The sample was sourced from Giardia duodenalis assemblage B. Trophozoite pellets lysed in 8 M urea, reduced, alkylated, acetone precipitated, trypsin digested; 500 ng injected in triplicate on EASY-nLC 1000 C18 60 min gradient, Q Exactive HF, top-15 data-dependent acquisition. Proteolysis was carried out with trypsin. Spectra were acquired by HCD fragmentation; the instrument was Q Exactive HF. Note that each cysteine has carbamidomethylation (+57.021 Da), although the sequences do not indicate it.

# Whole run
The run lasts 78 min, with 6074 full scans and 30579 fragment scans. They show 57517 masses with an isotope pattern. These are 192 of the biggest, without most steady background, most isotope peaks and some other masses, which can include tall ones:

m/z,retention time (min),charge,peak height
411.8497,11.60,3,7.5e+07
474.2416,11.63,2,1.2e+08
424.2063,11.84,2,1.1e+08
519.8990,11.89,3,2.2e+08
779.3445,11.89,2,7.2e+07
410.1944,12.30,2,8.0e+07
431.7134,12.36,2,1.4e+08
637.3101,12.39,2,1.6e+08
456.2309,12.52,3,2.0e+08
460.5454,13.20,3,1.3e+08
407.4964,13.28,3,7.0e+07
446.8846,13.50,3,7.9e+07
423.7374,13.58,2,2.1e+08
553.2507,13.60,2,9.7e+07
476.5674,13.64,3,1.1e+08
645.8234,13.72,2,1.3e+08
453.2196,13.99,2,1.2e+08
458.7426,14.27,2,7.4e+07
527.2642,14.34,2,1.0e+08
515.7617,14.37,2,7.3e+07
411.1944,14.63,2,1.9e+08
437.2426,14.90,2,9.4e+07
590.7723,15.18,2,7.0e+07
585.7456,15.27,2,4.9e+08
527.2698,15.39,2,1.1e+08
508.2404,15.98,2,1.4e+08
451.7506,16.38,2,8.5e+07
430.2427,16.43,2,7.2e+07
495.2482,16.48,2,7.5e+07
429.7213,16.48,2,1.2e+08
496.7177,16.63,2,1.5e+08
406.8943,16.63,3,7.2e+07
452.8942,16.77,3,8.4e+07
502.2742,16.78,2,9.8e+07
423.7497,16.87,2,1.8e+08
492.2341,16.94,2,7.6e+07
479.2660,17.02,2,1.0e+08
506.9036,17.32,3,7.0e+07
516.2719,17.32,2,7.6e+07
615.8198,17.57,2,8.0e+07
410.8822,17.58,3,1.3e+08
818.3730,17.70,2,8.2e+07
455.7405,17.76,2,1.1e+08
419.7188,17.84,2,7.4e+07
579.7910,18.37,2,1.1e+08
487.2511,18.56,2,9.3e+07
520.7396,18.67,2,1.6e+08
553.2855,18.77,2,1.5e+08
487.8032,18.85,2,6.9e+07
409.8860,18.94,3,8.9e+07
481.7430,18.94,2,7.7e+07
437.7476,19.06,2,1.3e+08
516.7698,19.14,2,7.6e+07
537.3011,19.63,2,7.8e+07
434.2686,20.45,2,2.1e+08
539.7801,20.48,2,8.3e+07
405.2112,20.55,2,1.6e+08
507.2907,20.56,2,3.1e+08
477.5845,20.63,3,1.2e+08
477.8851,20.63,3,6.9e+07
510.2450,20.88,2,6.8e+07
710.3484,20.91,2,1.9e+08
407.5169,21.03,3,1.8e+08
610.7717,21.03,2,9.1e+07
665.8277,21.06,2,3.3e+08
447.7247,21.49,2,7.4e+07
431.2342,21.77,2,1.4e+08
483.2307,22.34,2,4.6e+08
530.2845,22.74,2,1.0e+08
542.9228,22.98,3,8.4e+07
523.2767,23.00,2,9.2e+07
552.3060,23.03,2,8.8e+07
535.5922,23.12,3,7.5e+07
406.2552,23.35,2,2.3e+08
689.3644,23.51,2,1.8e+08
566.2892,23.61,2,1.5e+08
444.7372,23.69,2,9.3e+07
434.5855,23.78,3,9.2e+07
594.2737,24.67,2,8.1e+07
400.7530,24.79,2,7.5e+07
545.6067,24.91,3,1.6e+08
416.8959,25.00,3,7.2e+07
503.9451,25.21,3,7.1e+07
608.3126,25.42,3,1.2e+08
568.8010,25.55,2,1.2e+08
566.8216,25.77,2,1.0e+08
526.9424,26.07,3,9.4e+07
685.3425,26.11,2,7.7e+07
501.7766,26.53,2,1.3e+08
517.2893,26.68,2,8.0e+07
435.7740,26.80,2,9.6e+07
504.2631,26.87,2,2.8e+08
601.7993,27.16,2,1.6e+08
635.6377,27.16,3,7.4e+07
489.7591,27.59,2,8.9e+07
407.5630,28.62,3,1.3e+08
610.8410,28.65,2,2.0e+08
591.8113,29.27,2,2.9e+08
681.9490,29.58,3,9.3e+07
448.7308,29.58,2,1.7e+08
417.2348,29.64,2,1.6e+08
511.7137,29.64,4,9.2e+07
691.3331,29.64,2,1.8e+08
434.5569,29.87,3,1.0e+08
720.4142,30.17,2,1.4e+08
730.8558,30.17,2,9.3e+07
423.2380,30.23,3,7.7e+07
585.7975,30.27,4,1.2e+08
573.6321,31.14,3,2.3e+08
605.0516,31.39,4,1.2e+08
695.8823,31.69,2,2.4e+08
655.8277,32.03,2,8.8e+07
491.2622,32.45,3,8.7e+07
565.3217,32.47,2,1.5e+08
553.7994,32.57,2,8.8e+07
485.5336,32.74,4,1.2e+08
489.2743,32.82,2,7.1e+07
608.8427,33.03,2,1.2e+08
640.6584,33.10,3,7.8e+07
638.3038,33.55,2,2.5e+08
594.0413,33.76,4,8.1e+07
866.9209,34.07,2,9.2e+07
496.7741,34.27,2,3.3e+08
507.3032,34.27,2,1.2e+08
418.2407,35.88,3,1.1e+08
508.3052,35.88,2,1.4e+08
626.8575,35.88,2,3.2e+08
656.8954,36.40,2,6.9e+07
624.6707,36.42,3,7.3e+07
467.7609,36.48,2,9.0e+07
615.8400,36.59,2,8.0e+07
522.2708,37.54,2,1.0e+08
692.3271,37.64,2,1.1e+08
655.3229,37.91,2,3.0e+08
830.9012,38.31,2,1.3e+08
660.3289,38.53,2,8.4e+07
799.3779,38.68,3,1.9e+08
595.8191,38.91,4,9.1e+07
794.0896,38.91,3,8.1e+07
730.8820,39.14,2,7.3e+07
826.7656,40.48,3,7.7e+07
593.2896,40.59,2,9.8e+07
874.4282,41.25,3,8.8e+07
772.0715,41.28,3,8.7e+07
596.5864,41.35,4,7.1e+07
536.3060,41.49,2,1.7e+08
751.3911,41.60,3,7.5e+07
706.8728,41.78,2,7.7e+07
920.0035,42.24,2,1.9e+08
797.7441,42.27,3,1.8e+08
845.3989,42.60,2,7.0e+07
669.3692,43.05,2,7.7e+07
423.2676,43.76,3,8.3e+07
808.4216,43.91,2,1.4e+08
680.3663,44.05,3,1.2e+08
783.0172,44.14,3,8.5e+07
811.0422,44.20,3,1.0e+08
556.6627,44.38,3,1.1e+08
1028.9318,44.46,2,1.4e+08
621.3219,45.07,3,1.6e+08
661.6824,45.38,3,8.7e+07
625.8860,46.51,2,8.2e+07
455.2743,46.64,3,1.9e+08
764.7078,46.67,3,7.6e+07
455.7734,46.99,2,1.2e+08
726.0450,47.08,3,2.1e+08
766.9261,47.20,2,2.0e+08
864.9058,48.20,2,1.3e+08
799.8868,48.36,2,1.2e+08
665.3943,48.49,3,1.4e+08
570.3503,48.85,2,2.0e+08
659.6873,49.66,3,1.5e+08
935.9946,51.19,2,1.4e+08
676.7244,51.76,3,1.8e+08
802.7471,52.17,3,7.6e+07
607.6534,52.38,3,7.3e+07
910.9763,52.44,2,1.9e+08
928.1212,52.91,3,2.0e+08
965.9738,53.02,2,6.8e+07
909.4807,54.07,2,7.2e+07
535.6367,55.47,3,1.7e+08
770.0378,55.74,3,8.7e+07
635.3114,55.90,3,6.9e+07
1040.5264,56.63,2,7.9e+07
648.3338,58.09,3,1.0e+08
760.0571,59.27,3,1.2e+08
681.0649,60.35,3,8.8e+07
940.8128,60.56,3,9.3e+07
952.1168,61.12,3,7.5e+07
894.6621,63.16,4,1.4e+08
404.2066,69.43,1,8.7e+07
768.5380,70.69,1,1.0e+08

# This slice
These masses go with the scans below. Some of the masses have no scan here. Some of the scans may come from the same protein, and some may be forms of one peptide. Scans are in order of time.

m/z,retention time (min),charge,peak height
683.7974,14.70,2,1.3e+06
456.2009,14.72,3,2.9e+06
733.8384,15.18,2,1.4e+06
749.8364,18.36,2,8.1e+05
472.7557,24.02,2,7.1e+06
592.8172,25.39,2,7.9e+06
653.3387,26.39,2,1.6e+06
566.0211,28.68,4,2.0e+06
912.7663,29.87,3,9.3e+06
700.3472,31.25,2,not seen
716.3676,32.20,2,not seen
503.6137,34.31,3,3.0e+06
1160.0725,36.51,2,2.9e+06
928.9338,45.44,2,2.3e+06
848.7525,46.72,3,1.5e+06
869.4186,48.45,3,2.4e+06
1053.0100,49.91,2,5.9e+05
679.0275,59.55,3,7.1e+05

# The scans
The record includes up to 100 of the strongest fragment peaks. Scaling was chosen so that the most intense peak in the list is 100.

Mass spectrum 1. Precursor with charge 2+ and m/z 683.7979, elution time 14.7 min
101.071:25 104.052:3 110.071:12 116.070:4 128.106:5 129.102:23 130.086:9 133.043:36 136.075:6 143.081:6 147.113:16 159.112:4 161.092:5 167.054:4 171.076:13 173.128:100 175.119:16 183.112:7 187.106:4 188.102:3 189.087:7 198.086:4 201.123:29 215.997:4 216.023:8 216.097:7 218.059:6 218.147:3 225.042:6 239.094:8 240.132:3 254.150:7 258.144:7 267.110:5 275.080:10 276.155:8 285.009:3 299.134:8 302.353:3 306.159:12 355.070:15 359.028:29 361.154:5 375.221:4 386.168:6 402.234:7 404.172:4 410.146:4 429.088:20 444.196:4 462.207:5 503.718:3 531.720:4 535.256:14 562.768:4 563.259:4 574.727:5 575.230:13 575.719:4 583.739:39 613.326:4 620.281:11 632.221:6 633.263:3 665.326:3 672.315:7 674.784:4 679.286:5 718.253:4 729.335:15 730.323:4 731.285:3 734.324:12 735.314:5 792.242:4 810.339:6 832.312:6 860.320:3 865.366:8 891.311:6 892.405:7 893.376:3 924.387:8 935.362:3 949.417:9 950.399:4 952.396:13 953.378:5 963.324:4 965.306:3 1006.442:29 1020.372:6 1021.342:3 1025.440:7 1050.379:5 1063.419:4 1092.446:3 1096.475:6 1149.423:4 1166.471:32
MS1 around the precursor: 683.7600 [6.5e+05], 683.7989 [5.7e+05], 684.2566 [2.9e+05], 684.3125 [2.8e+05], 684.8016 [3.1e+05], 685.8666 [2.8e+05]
Matched peaks: 147.113 is y1, 276.155 is y2, 375.221 is y3, 535.256 is y4, 672.315 is y5, 729.335 is y6, 892.405 is y7, 949.417 is y8, 1006.442 is y9, 503.718 is y9 2+, 1166.471 is y10, 583.739 is y10 2+, 201.123 is b2, 361.154 is b3, 129.102 is y1-H2O, 130.086 is y1-NH3, 258.144 is y2-H2O, 574.727 is y10-H2O 2+, 575.230 is y10-NH3 2+, 183.112 is b2-H2O, 173.128 is a2, 674.784 is precursor-H2O 2+, 218.059 is int CG, 275.080 is int CGG, 110.071 is imm. H, 133.043 is imm. C(cam), 136.075 is imm. Y
Proposed sequence: TVCGGYGHCVEK
Est. probability: 0.99

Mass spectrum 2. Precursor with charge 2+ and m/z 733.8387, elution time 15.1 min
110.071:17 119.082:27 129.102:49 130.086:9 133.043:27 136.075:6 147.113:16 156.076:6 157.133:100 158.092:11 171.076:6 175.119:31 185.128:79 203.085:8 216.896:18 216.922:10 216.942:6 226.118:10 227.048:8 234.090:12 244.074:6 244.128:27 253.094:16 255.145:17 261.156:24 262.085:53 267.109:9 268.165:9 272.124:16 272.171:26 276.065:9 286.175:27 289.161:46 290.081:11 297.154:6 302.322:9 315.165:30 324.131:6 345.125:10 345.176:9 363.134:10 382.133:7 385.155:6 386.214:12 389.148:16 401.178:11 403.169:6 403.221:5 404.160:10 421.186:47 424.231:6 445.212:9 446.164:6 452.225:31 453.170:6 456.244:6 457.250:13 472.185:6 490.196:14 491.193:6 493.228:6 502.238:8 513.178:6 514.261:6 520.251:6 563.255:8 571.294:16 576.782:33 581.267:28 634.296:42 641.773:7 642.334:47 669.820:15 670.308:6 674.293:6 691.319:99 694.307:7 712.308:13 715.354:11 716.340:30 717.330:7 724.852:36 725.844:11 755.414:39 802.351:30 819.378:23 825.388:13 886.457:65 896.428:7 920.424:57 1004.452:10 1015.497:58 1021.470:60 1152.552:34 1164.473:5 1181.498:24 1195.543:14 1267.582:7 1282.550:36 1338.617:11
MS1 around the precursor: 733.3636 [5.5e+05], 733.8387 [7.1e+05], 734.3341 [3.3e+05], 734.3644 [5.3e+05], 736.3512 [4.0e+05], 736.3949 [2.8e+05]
Matched peaks: 147.113 is y1, 261.156 is y2, 421.186 is y3, 520.251 is y4, 634.296 is y6, 691.319 is y7, 819.378 is y8, 920.424 is y9, 1021.470 is y10, 1181.498 is y11, 1282.550 is y12, 641.773 is y12 2+, 185.128 is b2, 286.175 is b3, 129.102 is y1-H2O, 130.086 is y1-NH3, 244.128 is y2-NH3, 404.160 is y3-NH3, 674.293 is y7-NH3, 802.351 is y8-NH3, 1004.452 is y10-NH3, 502.238 is y10-H2O 2+, 1164.473 is y11-NH3, 268.165 is b3-H2O, 157.133 is a2, 345.125 is int TCT-H2O, 363.134 is int TCT, 491.193 is int CTTQ, 133.043 is imm. C(cam)
Proposed sequence: AITCTTQGGGVCNK
Est. probability: 0.99

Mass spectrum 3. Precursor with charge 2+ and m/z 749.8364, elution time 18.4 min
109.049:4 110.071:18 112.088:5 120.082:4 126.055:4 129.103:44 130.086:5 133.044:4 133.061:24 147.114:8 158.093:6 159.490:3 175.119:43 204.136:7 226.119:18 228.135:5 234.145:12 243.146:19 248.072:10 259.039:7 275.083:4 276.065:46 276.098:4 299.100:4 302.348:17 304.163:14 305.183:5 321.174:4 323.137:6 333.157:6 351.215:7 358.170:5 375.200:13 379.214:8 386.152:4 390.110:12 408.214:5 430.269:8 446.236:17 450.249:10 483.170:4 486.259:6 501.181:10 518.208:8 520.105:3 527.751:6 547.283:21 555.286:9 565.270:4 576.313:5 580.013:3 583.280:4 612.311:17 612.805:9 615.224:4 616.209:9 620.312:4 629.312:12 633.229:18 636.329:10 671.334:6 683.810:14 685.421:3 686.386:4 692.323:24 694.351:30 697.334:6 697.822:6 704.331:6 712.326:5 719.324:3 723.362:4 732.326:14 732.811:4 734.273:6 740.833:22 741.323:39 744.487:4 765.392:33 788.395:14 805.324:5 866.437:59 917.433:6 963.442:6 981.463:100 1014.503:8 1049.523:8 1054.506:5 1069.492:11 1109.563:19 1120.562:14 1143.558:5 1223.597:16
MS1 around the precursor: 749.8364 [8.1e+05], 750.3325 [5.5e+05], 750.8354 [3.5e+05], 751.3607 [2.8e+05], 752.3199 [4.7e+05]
Matched peaks: 175.119 is y1, 304.163 is y2, 375.200 is y3, 446.236 is y4, 547.283 is y5, 694.351 is y6, 765.392 is y7, 866.437 is y8, 981.463 is y9, 1109.563 is y10, 555.286 is y10 2+, 1223.597 is y11, 612.311 is y11 2+, 692.323 is y12 2+, 276.065 is b2, 390.110 is b3, 518.208 is b4, 633.229 is b5, 734.273 is b6, 805.324 is b7, 158.093 is y1-NH3, 358.170 is y3-NH3, 963.442 is y9-H2O, 683.810 is y12-NH3 2+, 501.181 is b4-NH3, 615.224 is b5-H2O, 616.209 is b5-NH3, 248.072 is a2, 740.833 is precursor-H2O 2+, 741.323 is precursor-NH3 2+, 243.146 is int NK, 275.083 is int CN, 112.088 is imm. R-NH3, 120.082 is imm. F, 133.044 is imm. C(cam)
Proposed sequence: DCNKDTAFTAAER
Est. probability: 0.99

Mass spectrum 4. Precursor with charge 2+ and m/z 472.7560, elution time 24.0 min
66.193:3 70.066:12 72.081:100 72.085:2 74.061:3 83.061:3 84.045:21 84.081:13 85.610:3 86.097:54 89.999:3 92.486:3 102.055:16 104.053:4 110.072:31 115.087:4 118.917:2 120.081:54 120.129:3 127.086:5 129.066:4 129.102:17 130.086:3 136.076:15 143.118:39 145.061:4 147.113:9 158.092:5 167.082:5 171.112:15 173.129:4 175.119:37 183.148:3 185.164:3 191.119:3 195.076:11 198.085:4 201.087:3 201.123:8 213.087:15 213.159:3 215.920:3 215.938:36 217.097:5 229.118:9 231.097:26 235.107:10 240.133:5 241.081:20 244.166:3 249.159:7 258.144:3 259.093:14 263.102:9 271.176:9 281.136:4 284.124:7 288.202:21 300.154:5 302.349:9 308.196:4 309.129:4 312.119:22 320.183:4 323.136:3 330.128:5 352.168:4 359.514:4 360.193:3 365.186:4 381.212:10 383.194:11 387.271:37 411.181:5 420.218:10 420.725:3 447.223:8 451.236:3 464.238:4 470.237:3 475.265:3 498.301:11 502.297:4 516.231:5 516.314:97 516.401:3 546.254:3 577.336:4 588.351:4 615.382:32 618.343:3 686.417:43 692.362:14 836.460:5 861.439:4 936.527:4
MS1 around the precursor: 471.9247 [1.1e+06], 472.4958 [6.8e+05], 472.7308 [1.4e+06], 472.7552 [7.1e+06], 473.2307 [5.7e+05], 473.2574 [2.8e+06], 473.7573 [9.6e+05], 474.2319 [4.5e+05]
Matched peaks: 175.119 is y1, 288.202 is y2, 387.271 is y3, 516.314 is y4, 615.382 is y5, 308.196 is y5 2+, 686.417 is y6, 259.093 is b2, 330.128 is b3, 158.092 is y1-NH3, 271.176 is y2-NH3, 498.301 is y4-H2O, 241.081 is b2-H2O, 312.119 is b3-H2O, 102.055 is a1, 231.097 is a2, 464.238 is precursor-NH3 2+, 143.118 is int AV-CO, 171.112 is int AV, 185.164 is int VL-CO, 201.087 is int EA, 201.123 is int VE-CO, 213.159 is int VL, 229.118 is int VE, 300.154 is int EAV, 72.081 is imm. V, 84.045 is imm. E-H2O, 86.097 is imm. L/I
Proposed sequence: EEAVEVLR
Est. probability: 0.99

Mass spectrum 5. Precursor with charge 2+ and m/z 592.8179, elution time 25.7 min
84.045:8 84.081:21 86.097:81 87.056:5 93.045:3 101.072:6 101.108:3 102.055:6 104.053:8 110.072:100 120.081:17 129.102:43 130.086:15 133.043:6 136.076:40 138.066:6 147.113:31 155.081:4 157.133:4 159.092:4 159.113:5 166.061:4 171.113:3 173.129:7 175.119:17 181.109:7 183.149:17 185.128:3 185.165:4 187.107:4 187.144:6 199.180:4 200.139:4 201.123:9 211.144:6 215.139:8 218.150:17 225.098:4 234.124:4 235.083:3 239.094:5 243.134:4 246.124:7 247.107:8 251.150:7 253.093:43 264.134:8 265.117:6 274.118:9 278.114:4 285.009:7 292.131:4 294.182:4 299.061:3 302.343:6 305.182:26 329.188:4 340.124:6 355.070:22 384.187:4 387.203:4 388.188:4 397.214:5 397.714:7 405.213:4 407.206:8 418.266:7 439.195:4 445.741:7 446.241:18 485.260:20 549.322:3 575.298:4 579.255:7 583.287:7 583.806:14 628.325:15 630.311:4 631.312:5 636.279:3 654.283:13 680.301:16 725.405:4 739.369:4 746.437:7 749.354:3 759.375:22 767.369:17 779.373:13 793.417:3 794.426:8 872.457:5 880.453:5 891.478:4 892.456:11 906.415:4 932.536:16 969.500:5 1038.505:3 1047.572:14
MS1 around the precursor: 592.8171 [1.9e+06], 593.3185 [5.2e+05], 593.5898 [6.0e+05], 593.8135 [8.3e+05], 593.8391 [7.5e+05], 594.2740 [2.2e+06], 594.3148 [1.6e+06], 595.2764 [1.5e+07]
Matched peaks: 147.113 is y1, 218.150 is y2, 305.182 is y3, 418.266 is y4, 746.437 is y7, 932.536 is y9, 1047.572 is y10, 253.093 is b2, 340.124 is b3, 439.195 is b4, 654.283 is b6, 767.369 is b7, 384.187 is b7 2+, 880.453 is b8, 129.102 is y1-H2O, 130.086 is y1-NH3, 200.139 is y2-H2O, 201.123 is y2-NH3, 235.083 is b2-H2O, 636.279 is b6-H2O, 749.354 is b7-H2O, 225.098 is a2, 739.369 is a7, 583.806 is precursor-H2O 2+, 159.113 is int SV-CO, 187.107 is int SV, 84.081 is imm. K-NH3, 86.097 is imm. L/I, 87.056 is imm. N, 101.108 is imm. K, 110.072 is imm. H
Proposed sequence: HDSVTNLISAK
Est. probability: 0.99

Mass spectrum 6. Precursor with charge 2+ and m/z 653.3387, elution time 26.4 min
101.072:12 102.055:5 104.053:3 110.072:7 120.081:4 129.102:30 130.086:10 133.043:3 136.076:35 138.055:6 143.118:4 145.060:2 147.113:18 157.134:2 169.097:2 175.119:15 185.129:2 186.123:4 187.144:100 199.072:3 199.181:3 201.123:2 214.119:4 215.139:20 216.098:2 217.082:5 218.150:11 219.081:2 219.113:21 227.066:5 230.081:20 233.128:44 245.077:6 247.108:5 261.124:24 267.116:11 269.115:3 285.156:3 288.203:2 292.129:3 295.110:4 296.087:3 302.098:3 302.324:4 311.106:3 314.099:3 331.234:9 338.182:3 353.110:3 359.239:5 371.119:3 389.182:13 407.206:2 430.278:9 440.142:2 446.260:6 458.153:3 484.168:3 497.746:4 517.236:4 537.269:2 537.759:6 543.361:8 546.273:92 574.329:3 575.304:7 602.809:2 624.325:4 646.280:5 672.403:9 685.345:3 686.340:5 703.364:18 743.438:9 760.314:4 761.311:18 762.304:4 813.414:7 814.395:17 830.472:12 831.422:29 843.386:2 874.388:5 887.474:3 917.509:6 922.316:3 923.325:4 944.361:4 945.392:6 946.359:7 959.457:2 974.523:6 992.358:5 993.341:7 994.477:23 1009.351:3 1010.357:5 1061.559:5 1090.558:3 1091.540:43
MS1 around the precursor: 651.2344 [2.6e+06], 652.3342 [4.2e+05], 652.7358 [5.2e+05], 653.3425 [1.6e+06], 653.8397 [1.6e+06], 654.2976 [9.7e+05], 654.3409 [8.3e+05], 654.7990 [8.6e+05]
Matched peaks: 147.113 is y1, 218.150 is y2, 331.234 is y3, 446.260 is y4, 575.304 is y5, 703.364 is y6, 831.422 is y7, 994.477 is y8, 497.746 is y8 2+, 1091.540 is y9, 546.273 is y9 2+, 602.809 is y10 2+, 215.139 is b2, 129.102 is y1-H2O, 130.086 is y1-NH3, 201.123 is y2-NH3, 685.345 is y6-H2O, 686.340 is y6-NH3, 813.414 is y7-H2O, 814.395 is y7-NH3, 407.206 is y7-H2O 2+, 537.269 is y9-H2O 2+, 537.759 is y9-NH3 2+, 843.386 is b7-NH3, 187.144 is a2, 157.134 is int IA-CO, 185.129 is int IA, 217.082 is int ED-CO, 227.066 is int ED-H2O, 233.128 is int PY-CO, 245.077 is int ED, 261.124 is int PY, 292.129 is int YQ, 389.182 is int PYQ, 646.280 is int PYQQE, 761.311 is int PYQQED, 101.072 is imm. Q, 102.055 is imm. E, 136.076 is imm. Y
Proposed sequence: TLPYQQEDIAK
Est. probability: 0.99

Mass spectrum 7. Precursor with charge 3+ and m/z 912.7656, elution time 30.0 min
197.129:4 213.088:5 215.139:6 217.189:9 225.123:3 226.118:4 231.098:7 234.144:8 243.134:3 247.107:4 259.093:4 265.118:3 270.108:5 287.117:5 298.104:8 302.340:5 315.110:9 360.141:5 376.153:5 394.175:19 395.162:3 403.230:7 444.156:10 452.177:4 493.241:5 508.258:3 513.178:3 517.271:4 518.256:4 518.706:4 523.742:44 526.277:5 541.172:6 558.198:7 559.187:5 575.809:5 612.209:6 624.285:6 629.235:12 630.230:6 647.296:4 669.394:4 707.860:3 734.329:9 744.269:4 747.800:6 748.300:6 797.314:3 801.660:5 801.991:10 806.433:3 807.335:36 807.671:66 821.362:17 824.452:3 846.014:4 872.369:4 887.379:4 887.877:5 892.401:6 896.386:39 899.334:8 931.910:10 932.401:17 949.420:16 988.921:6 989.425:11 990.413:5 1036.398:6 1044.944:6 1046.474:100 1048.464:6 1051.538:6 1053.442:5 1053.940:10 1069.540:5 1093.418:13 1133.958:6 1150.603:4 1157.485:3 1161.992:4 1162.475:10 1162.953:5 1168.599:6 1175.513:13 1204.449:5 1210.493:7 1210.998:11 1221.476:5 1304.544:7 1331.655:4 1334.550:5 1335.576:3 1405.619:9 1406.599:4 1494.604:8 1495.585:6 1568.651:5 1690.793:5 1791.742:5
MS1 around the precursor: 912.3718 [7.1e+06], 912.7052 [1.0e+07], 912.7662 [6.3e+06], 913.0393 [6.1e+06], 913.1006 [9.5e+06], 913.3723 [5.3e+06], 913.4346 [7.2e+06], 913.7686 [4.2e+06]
Matched peaks: 403.230 is y3, 518.256 is y4, 647.296 is y5, 734.329 is y6, 821.362 is y7, 892.401 is y8, 949.420 is y9, 1046.474 is y10, 523.742 is y10 2+, 1175.513 is y11, 1304.544 is y12, 1405.619 is y13, 1568.651 is y14, 243.134 is b2, 824.452 is b7, 1069.540 is b10, 1168.599 is b11, 1690.793 is b15, 932.401 is y9-NH3, 1157.485 is y11-H2O, 225.123 is b2-H2O, 806.433 is b7-H2O, 1051.538 is b10-H2O, 526.277 is b10-H2O 2+, 1150.603 is b11-H2O, 575.809 is b11-H2O 2+, 707.860 is b13-H2O 2+, 215.139 is a2, 226.118 is int PGA, 360.141 is int TEE
Proposed sequence: ELEQKPVGSTVYTEEPGASSEDLDR
Est. probability: 0.99
Further peaks fit a co-eluting peptide: EADPGCEDAPTVCLQGHCDMVCSK, 3+, precursor 912.71. Ions: 234.144 is y2, 394.175 is y3, 493.241 is y4, 624.285 is y5, 1036.398 is y8, 1093.418 is y9, 1221.476 is y10

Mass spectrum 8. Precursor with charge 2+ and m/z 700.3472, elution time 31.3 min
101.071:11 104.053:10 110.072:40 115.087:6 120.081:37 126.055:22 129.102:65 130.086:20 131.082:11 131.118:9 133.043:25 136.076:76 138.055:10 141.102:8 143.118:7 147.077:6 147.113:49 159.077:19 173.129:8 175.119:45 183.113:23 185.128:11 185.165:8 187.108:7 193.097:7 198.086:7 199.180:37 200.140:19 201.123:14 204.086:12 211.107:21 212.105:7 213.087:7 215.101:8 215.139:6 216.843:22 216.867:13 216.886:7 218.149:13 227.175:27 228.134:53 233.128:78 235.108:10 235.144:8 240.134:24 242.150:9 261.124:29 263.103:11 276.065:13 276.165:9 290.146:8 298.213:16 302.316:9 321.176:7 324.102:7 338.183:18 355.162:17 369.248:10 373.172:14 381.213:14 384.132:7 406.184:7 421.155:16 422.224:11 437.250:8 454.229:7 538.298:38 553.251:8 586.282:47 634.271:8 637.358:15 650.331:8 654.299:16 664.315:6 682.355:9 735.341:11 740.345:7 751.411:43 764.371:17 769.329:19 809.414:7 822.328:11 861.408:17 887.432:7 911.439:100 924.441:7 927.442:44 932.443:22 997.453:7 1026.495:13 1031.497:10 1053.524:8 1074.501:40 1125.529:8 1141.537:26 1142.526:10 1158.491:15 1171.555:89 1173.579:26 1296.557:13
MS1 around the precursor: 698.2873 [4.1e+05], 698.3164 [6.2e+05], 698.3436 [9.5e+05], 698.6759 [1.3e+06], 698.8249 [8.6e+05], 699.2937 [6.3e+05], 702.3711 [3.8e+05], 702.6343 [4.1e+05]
Matched peaks: 175.119 is y1, 338.183 is y2, 437.250 is y3, 538.298 is y4, 751.411 is y6, 911.439 is y7, 1074.501 is y8, 1171.555 is y9, 586.282 is y9 2+, 228.134 is b2, 211.107 is b2-NH3, 200.140 is a2, 421.155 is int PYC, 133.043 is imm. C(cam), 136.076 is imm. Y
Proposed sequence: INPYCNVTVYR as its M+1 isotope
Est. probability: 0.99

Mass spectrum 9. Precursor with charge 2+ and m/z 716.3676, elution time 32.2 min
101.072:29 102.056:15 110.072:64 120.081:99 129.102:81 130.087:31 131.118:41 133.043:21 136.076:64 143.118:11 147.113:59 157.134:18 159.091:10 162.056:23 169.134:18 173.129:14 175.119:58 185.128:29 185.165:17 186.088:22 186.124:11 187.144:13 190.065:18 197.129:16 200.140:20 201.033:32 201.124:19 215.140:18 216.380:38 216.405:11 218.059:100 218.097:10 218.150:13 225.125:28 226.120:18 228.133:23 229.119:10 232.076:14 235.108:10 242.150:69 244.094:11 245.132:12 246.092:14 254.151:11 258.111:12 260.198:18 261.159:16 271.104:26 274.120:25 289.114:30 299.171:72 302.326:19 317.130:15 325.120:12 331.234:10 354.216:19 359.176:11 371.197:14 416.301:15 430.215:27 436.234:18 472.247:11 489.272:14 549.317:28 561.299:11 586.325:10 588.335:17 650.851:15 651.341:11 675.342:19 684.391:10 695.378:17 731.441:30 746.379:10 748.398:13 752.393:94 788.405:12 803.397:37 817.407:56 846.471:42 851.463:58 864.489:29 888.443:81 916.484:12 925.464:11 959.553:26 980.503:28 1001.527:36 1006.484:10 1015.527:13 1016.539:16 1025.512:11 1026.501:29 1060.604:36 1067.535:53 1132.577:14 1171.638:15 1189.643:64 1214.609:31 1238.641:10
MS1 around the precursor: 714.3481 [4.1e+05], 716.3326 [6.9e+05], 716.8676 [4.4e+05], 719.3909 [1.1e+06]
Matched peaks: 147.113 is y1, 489.272 is y4, 588.335 is y5, 817.407 is y8, 888.443 is y9, 1001.527 is y10, 1132.577 is y11, 185.128 is b2, 299.171 is b3, 430.215 is b4, 129.102 is y1-H2O, 130.087 is y1-NH3, 472.247 is y4-NH3, 157.134 is a2, 101.072 is imm. Q
Proposed sequence: IANMLAGGDVDQVK as its M+1 isotope
Est. probability: 0.99

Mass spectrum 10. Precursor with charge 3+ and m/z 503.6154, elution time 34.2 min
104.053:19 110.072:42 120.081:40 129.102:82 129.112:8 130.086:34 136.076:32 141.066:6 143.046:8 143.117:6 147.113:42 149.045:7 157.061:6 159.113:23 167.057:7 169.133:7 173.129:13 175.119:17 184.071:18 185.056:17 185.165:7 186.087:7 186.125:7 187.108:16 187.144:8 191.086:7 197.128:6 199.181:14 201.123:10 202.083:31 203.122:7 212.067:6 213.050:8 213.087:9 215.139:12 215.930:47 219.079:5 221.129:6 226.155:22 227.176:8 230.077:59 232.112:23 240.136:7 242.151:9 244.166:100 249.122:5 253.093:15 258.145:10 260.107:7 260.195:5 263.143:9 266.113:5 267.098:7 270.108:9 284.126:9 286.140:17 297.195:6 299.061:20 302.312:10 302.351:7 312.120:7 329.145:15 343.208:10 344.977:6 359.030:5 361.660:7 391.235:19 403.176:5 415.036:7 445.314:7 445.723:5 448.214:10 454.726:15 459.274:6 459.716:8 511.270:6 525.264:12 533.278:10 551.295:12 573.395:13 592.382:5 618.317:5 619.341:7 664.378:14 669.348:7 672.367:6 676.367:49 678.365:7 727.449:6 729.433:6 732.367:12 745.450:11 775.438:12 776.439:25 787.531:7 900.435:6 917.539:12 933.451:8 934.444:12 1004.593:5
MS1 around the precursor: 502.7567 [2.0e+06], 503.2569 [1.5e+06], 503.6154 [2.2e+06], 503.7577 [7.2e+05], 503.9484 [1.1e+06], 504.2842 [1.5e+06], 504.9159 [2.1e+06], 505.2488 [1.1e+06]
Matched peaks: 147.113 is y1, 260.195 is y2, 573.395 is y5, 787.531 is y7, 253.093 is b2, 361.660 is b6 2+, 525.264 is b9 2+, 129.102 is y1-H2O, 130.086 is y1-NH3, 403.176 is b7-H2O 2+, 459.716 is b8-H2O 2+, 110.072 is imm. H
Proposed sequence: HDEKPDTILLSIK
Est. probability: 0.90

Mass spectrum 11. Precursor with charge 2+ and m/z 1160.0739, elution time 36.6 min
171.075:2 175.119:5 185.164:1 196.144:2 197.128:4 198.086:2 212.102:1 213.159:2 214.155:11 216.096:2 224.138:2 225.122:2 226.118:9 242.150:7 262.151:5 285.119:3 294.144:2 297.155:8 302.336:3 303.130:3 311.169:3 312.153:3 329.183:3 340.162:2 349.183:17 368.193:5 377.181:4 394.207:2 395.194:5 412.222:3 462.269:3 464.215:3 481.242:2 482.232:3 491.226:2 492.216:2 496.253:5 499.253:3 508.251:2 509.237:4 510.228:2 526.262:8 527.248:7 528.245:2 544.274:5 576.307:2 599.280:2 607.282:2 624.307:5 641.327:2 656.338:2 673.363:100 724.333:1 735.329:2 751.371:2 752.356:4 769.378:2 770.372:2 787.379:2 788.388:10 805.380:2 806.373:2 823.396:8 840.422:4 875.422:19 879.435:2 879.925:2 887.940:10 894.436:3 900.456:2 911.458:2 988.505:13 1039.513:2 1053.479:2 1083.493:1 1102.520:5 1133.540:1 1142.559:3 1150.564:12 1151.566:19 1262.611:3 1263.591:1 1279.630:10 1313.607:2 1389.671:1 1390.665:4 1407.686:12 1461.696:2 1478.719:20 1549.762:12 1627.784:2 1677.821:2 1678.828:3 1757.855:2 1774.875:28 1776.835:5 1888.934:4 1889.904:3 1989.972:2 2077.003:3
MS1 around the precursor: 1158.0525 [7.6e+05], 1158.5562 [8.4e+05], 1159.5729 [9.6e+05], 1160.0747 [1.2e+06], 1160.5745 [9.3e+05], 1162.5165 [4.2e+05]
Matched peaks: 175.119 is y1, 262.151 is y2, 349.183 is y3, 462.269 is y4, 576.307 is y5, 673.363 is y6, 788.388 is y7, 875.422 is y8, 988.505 is y9, 1151.566 is y10, 1279.630 is y11, 1407.686 is y12, 1478.719 is y13, 1549.762 is y14, 1677.821 is y15, 1774.875 is y16, 887.940 is y16 2+, 1989.972 is y18, 2077.003 is y19, 242.150 is b2, 329.183 is b3, 544.274 is b5, 641.327 is b6, 769.378 is b7, 840.422 is b8, 911.458 is b9, 1039.513 is b10, 656.338 is y6-NH3, 770.372 is y7-H2O, 1262.611 is y11-NH3, 1389.671 is y12-H2O, 1390.665 is y12-NH3, 1461.696 is y13-NH3, 1757.855 is y16-NH3, 879.435 is y16-NH3 2+, 224.138 is b2-H2O, 225.122 is b2-NH3, 311.169 is b3-H2O, 312.153 is b3-NH3, 412.222 is b4-H2O, 526.262 is b5-H2O, 527.248 is b5-NH3, 751.371 is b7-H2O, 752.356 is b7-NH3, 823.396 is b8-NH3, 894.436 is b9-NH3, 1313.607 is b12-NH3, 1627.784 is b15-H2O, 214.155 is a2, 1150.564 is precursor-H2O 2+, 198.086 is int TN-H2O, 212.102 is int NP, 216.096 is int TN, 226.118 is int PQ, 285.119 is int STN-H2O, 297.155 is int PQA, 303.130 is int STN, 340.162 is int NPQ, 368.193 is int PQAA, 491.226 is int AQQY, 496.253 is int PQAAQ, 499.253 is int PNISS, 624.307 is int PQAAQQ, 1678.828 is y15 isotope
Proposed sequence: QISTNPQAAQQYLSDPNISSR as its M+1 isotope
Est. probability: 0.99

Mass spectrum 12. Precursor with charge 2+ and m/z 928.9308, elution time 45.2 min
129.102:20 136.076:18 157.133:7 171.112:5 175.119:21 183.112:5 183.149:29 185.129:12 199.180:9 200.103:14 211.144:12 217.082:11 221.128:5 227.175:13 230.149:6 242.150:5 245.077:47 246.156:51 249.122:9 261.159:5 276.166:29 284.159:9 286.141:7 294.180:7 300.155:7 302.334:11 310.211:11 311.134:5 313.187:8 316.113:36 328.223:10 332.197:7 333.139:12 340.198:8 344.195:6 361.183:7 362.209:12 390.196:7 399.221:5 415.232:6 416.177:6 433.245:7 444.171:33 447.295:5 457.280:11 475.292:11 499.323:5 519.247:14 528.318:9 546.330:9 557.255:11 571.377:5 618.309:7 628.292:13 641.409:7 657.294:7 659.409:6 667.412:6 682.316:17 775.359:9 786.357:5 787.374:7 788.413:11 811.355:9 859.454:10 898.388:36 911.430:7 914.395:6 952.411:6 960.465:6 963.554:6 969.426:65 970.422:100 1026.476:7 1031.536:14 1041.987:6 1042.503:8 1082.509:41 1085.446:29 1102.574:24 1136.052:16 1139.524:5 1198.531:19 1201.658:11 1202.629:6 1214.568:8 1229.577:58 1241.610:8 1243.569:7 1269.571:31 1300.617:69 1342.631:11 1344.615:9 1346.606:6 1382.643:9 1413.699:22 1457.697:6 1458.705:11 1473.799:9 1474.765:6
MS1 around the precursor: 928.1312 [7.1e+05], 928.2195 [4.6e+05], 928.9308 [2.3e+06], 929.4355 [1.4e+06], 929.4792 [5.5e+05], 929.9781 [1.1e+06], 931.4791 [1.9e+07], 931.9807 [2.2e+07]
Matched peaks: 175.119 is y1, 246.156 is y2, 361.183 is y3, 519.247 is y5, 682.316 is y6, 811.355 is y7, 898.388 is y8, 969.426 is y9, 1082.509 is y10, 1229.577 is y11, 1300.617 is y12, 1413.699 is y13, 245.077 is b2, 316.113 is b3, 444.171 is b4, 557.255 is b5, 628.292 is b6, 775.359 is b7, 217.082 is a2, 416.177 is a4, 157.133 is int IA-CO, 185.129 is int IA, 200.103 is int AQ, 242.150 is int QI, 261.159 is int FI, 313.187 is int AQI, 332.197 is int IAF, 136.076 is imm. Y
Proposed sequence: DEAQIAFIASEYSADAR
Est. probability: 0.90
Further peaks fit a co-eluting peptide: LLTFLAIDPSEHEDTR, 2+, precursor 928.98. Ions: 227.175 is b2, 276.166 is y2, 328.223 is b3, 475.292 is b4, 657.294 is y5, 659.409 is b6, 970.422 is y8, 1085.446 is y9, 1198.531 is y10, 1269.571 is y11

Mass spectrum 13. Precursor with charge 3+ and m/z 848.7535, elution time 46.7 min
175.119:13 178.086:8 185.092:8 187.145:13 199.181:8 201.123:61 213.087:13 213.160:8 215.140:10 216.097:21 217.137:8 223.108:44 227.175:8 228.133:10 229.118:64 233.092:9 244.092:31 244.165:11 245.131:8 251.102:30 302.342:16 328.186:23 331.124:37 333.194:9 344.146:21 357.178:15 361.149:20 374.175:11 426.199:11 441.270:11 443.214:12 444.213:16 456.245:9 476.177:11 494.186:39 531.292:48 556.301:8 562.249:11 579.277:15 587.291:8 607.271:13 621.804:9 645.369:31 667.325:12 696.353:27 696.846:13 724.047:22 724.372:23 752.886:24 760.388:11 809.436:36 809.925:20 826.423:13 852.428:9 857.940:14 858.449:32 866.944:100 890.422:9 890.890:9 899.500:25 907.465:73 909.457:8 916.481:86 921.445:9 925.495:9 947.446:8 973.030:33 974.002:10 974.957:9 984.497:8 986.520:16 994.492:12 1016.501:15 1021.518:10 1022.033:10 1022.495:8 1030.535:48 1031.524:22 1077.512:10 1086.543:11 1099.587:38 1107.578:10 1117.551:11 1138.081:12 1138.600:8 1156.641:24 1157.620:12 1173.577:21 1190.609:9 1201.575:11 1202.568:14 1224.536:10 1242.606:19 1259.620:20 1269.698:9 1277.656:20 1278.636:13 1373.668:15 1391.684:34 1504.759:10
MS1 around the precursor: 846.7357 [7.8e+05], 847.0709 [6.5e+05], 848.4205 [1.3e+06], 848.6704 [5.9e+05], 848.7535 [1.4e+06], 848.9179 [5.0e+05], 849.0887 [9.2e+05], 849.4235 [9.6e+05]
Matched peaks: nothing assigned
Proposed sequence: no peptide assigned

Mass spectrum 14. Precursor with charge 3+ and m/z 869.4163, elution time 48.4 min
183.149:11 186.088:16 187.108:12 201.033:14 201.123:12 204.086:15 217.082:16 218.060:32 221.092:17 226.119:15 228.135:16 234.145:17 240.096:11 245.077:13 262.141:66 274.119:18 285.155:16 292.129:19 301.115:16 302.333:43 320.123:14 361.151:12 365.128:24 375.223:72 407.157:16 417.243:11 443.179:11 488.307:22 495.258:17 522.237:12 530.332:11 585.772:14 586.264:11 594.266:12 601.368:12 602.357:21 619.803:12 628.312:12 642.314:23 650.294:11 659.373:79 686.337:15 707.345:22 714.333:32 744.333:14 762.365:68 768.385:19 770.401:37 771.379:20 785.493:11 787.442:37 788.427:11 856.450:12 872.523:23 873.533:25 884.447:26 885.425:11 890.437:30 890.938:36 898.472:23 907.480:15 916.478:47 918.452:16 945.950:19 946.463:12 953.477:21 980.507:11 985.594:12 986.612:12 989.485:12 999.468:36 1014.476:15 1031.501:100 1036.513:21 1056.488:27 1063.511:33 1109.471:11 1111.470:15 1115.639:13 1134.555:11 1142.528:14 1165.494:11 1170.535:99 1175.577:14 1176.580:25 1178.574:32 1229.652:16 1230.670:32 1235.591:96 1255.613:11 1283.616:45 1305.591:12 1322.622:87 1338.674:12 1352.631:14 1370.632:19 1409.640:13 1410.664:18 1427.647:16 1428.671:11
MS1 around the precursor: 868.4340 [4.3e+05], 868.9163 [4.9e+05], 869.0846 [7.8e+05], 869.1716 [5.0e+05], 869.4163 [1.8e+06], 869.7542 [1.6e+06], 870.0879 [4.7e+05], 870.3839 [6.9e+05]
Matched peaks: 262.141 is y2, 375.223 is y3, 488.307 is y4, 602.357 is y5, 659.373 is y6, 787.442 is y7, 916.478 is y8, 1031.501 is y9, 1178.574 is y10, 1235.591 is y11, 1322.622 is y12, 946.463 is y18 2+, 218.060 is b2, 365.128 is b3, 714.333 is b6, 884.447 is b8, 999.468 is b9, 1056.488 is b10, 1170.535 is b11, 585.772 is b11 2+, 1283.616 is b12, 642.314 is b12 2+, 1370.632 is b13, 770.401 is y7-NH3, 898.472 is y8-H2O, 1014.476 is y9-NH3, 1305.591 is y12-NH3, 1352.631 is b13-H2O, 1410.664 is b14-NH3, 856.450 is a8, 186.088 is int QG, 201.123 is int LS, 217.082 is int DE-CO, 228.135 is int NL, 245.077 is int DE, 274.119 is int SGF-H2O, 285.155 is int GNL, 292.129 is int SGF, 320.123 is int GFD, 407.157 is int SGFD
Proposed sequence: GCFVLHGLDGNLSGFDEQGNILDK as its M+1 isotope
Est. probability: 0.99

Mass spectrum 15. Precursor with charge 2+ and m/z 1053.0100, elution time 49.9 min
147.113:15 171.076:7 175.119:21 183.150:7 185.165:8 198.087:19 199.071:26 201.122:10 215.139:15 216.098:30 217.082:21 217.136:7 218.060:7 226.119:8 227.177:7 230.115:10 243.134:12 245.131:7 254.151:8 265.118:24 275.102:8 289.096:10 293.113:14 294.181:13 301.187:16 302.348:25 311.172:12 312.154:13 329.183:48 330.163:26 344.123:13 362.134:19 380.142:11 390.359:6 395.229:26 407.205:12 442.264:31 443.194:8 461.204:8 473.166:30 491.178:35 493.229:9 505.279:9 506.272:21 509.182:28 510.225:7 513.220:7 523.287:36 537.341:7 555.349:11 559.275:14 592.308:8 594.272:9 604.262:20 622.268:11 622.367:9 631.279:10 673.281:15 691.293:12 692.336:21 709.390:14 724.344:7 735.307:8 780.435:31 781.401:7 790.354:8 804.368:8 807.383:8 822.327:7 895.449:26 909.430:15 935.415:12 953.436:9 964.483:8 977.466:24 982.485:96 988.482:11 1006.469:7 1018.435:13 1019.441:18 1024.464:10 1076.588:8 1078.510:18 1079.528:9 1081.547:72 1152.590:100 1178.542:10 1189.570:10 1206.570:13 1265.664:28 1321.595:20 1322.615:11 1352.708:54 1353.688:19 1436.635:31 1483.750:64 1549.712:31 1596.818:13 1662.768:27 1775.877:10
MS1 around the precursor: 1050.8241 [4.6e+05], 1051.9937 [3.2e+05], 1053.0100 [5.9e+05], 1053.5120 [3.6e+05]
Matched peaks: 147.113 is y1, 294.181 is y2, 395.229 is y3, 523.287 is y4, 622.367 is y5, 709.390 is y6, 780.435 is y7, 895.449 is y8, 982.485 is y9, 1081.547 is y10, 1152.590 is y11, 1265.664 is y12, 1352.708 is y13, 1483.750 is y14, 1596.818 is y15, 988.482 is y18 2+, 293.113 is b2, 380.142 is b3, 509.182 is b4, 622.268 is b5, 953.436 is b8, 1024.464 is b9, 505.279 is y4-H2O, 964.483 is y9-H2O, 275.102 is b2-H2O, 362.134 is b3-H2O, 491.178 is b4-H2O, 604.262 is b5-H2O, 735.307 is b6-H2O, 822.327 is b7-H2O, 935.415 is b8-H2O, 1006.469 is b9-H2O, 265.118 is a2, 594.272 is a5, 199.071 is int SE-H2O, 201.122 is int SL, 215.139 is int EI-CO, 217.082 is int SE, 217.136 is int IM-CO, 230.115 is int QT, 243.134 is int EI, 245.131 is int IM, 311.172 is int VQT-H2O, 312.154 is int SEI-H2O, 329.183 is int VQT, 330.163 is int SEI, 461.204 is int SEIM, 493.229 is int YSEI
Proposed sequence: EYSEIMSLAVSDASVQTFK
Est. probability: 0.99

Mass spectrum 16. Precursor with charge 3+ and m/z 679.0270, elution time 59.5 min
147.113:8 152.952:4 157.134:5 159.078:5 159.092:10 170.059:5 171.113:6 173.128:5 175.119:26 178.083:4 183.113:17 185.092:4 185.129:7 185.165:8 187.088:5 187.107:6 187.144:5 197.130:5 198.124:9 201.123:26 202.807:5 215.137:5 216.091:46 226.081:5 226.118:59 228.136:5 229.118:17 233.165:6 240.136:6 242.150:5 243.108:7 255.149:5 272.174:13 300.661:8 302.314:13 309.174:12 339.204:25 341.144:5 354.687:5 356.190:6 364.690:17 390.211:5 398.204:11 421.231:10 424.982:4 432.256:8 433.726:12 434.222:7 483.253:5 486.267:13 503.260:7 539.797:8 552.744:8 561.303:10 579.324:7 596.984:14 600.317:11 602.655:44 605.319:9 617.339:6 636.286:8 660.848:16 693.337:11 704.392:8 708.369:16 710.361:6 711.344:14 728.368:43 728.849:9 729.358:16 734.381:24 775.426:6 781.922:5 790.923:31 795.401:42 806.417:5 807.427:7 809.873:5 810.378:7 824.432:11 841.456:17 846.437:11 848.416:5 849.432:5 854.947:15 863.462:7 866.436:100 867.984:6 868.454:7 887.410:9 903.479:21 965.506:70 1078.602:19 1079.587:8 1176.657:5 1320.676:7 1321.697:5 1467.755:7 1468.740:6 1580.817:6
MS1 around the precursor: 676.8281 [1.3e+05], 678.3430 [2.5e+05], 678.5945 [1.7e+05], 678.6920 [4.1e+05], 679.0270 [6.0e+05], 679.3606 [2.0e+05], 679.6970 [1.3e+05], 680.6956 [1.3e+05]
Matched peaks: 175.119 is y1, 432.256 is y3, 561.303 is y4, 708.369 is y5, 354.687 is y5 2+, 795.401 is y6, 398.204 is y6 2+, 866.436 is y7, 433.726 is y7 2+, 965.506 is y8, 483.253 is y8 2+, 1078.602 is y9, 539.797 is y9 2+, 1320.676 is y11, 660.848 is y11 2+, 1467.755 is y12, 734.381 is y12 2+, 790.923 is y13 2+, 854.947 is y14 2+, 903.479 is y15 2+, 602.655 is y15 3+, 229.118 is b2, 848.416 is y7-H2O, 781.922 is y13-H2O 2+, 846.437 is y14-NH3 2+, 201.123 is a2, 159.078 is int AS, 171.113 is int VA, 198.124 is int PQ-CO, 226.118 is int PQ, 242.150 is int QL, 243.108 is int NQ, 339.204 is int PQL, 341.144 is int DPQ, 356.190 is int NQL, 486.267 is int PQLF, 503.260 is int QLFN, 600.317 is int PQLFN, 728.368 is int PQLFNQ
Proposed sequence: LDPQLFNQLVASFEKER as its M+1 isotope
Est. probability: 0.99

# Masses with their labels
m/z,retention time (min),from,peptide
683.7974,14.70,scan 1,TVCGGYGHCVEK
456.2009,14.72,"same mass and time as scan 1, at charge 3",TVCGGYGHCVEK
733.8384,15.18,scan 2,AITCTTQGGGVCNK
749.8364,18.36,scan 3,DCNKDTAFTAAER
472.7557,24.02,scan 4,EEAVEVLR
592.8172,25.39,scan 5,HDSVTNLISAK
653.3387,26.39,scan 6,TLPYQQEDIAK
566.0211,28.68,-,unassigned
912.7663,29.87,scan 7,ELEQKPVGSTVYTEEPGASSEDLDR
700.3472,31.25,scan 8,INPYCNVTVYR as its M+1 isotope
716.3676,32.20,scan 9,IANMLAGGDVDQVK as its M+1 isotope
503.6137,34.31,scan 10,HDEKPDTILLSIK
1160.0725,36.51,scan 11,QISTNPQAAQQYLSDPNISSR as its M+1 isotope
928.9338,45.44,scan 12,DEAQIAFIASEYSADAR
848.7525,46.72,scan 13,unassigned
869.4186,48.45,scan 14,GCFVLHGLDGNLSGFDEQGNILDK as its M+1 isotope
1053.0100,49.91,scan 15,EYSEIMSLAVSDASVQTFK
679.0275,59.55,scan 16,LDPQLFNQLVASFEKER as its M+1 isotope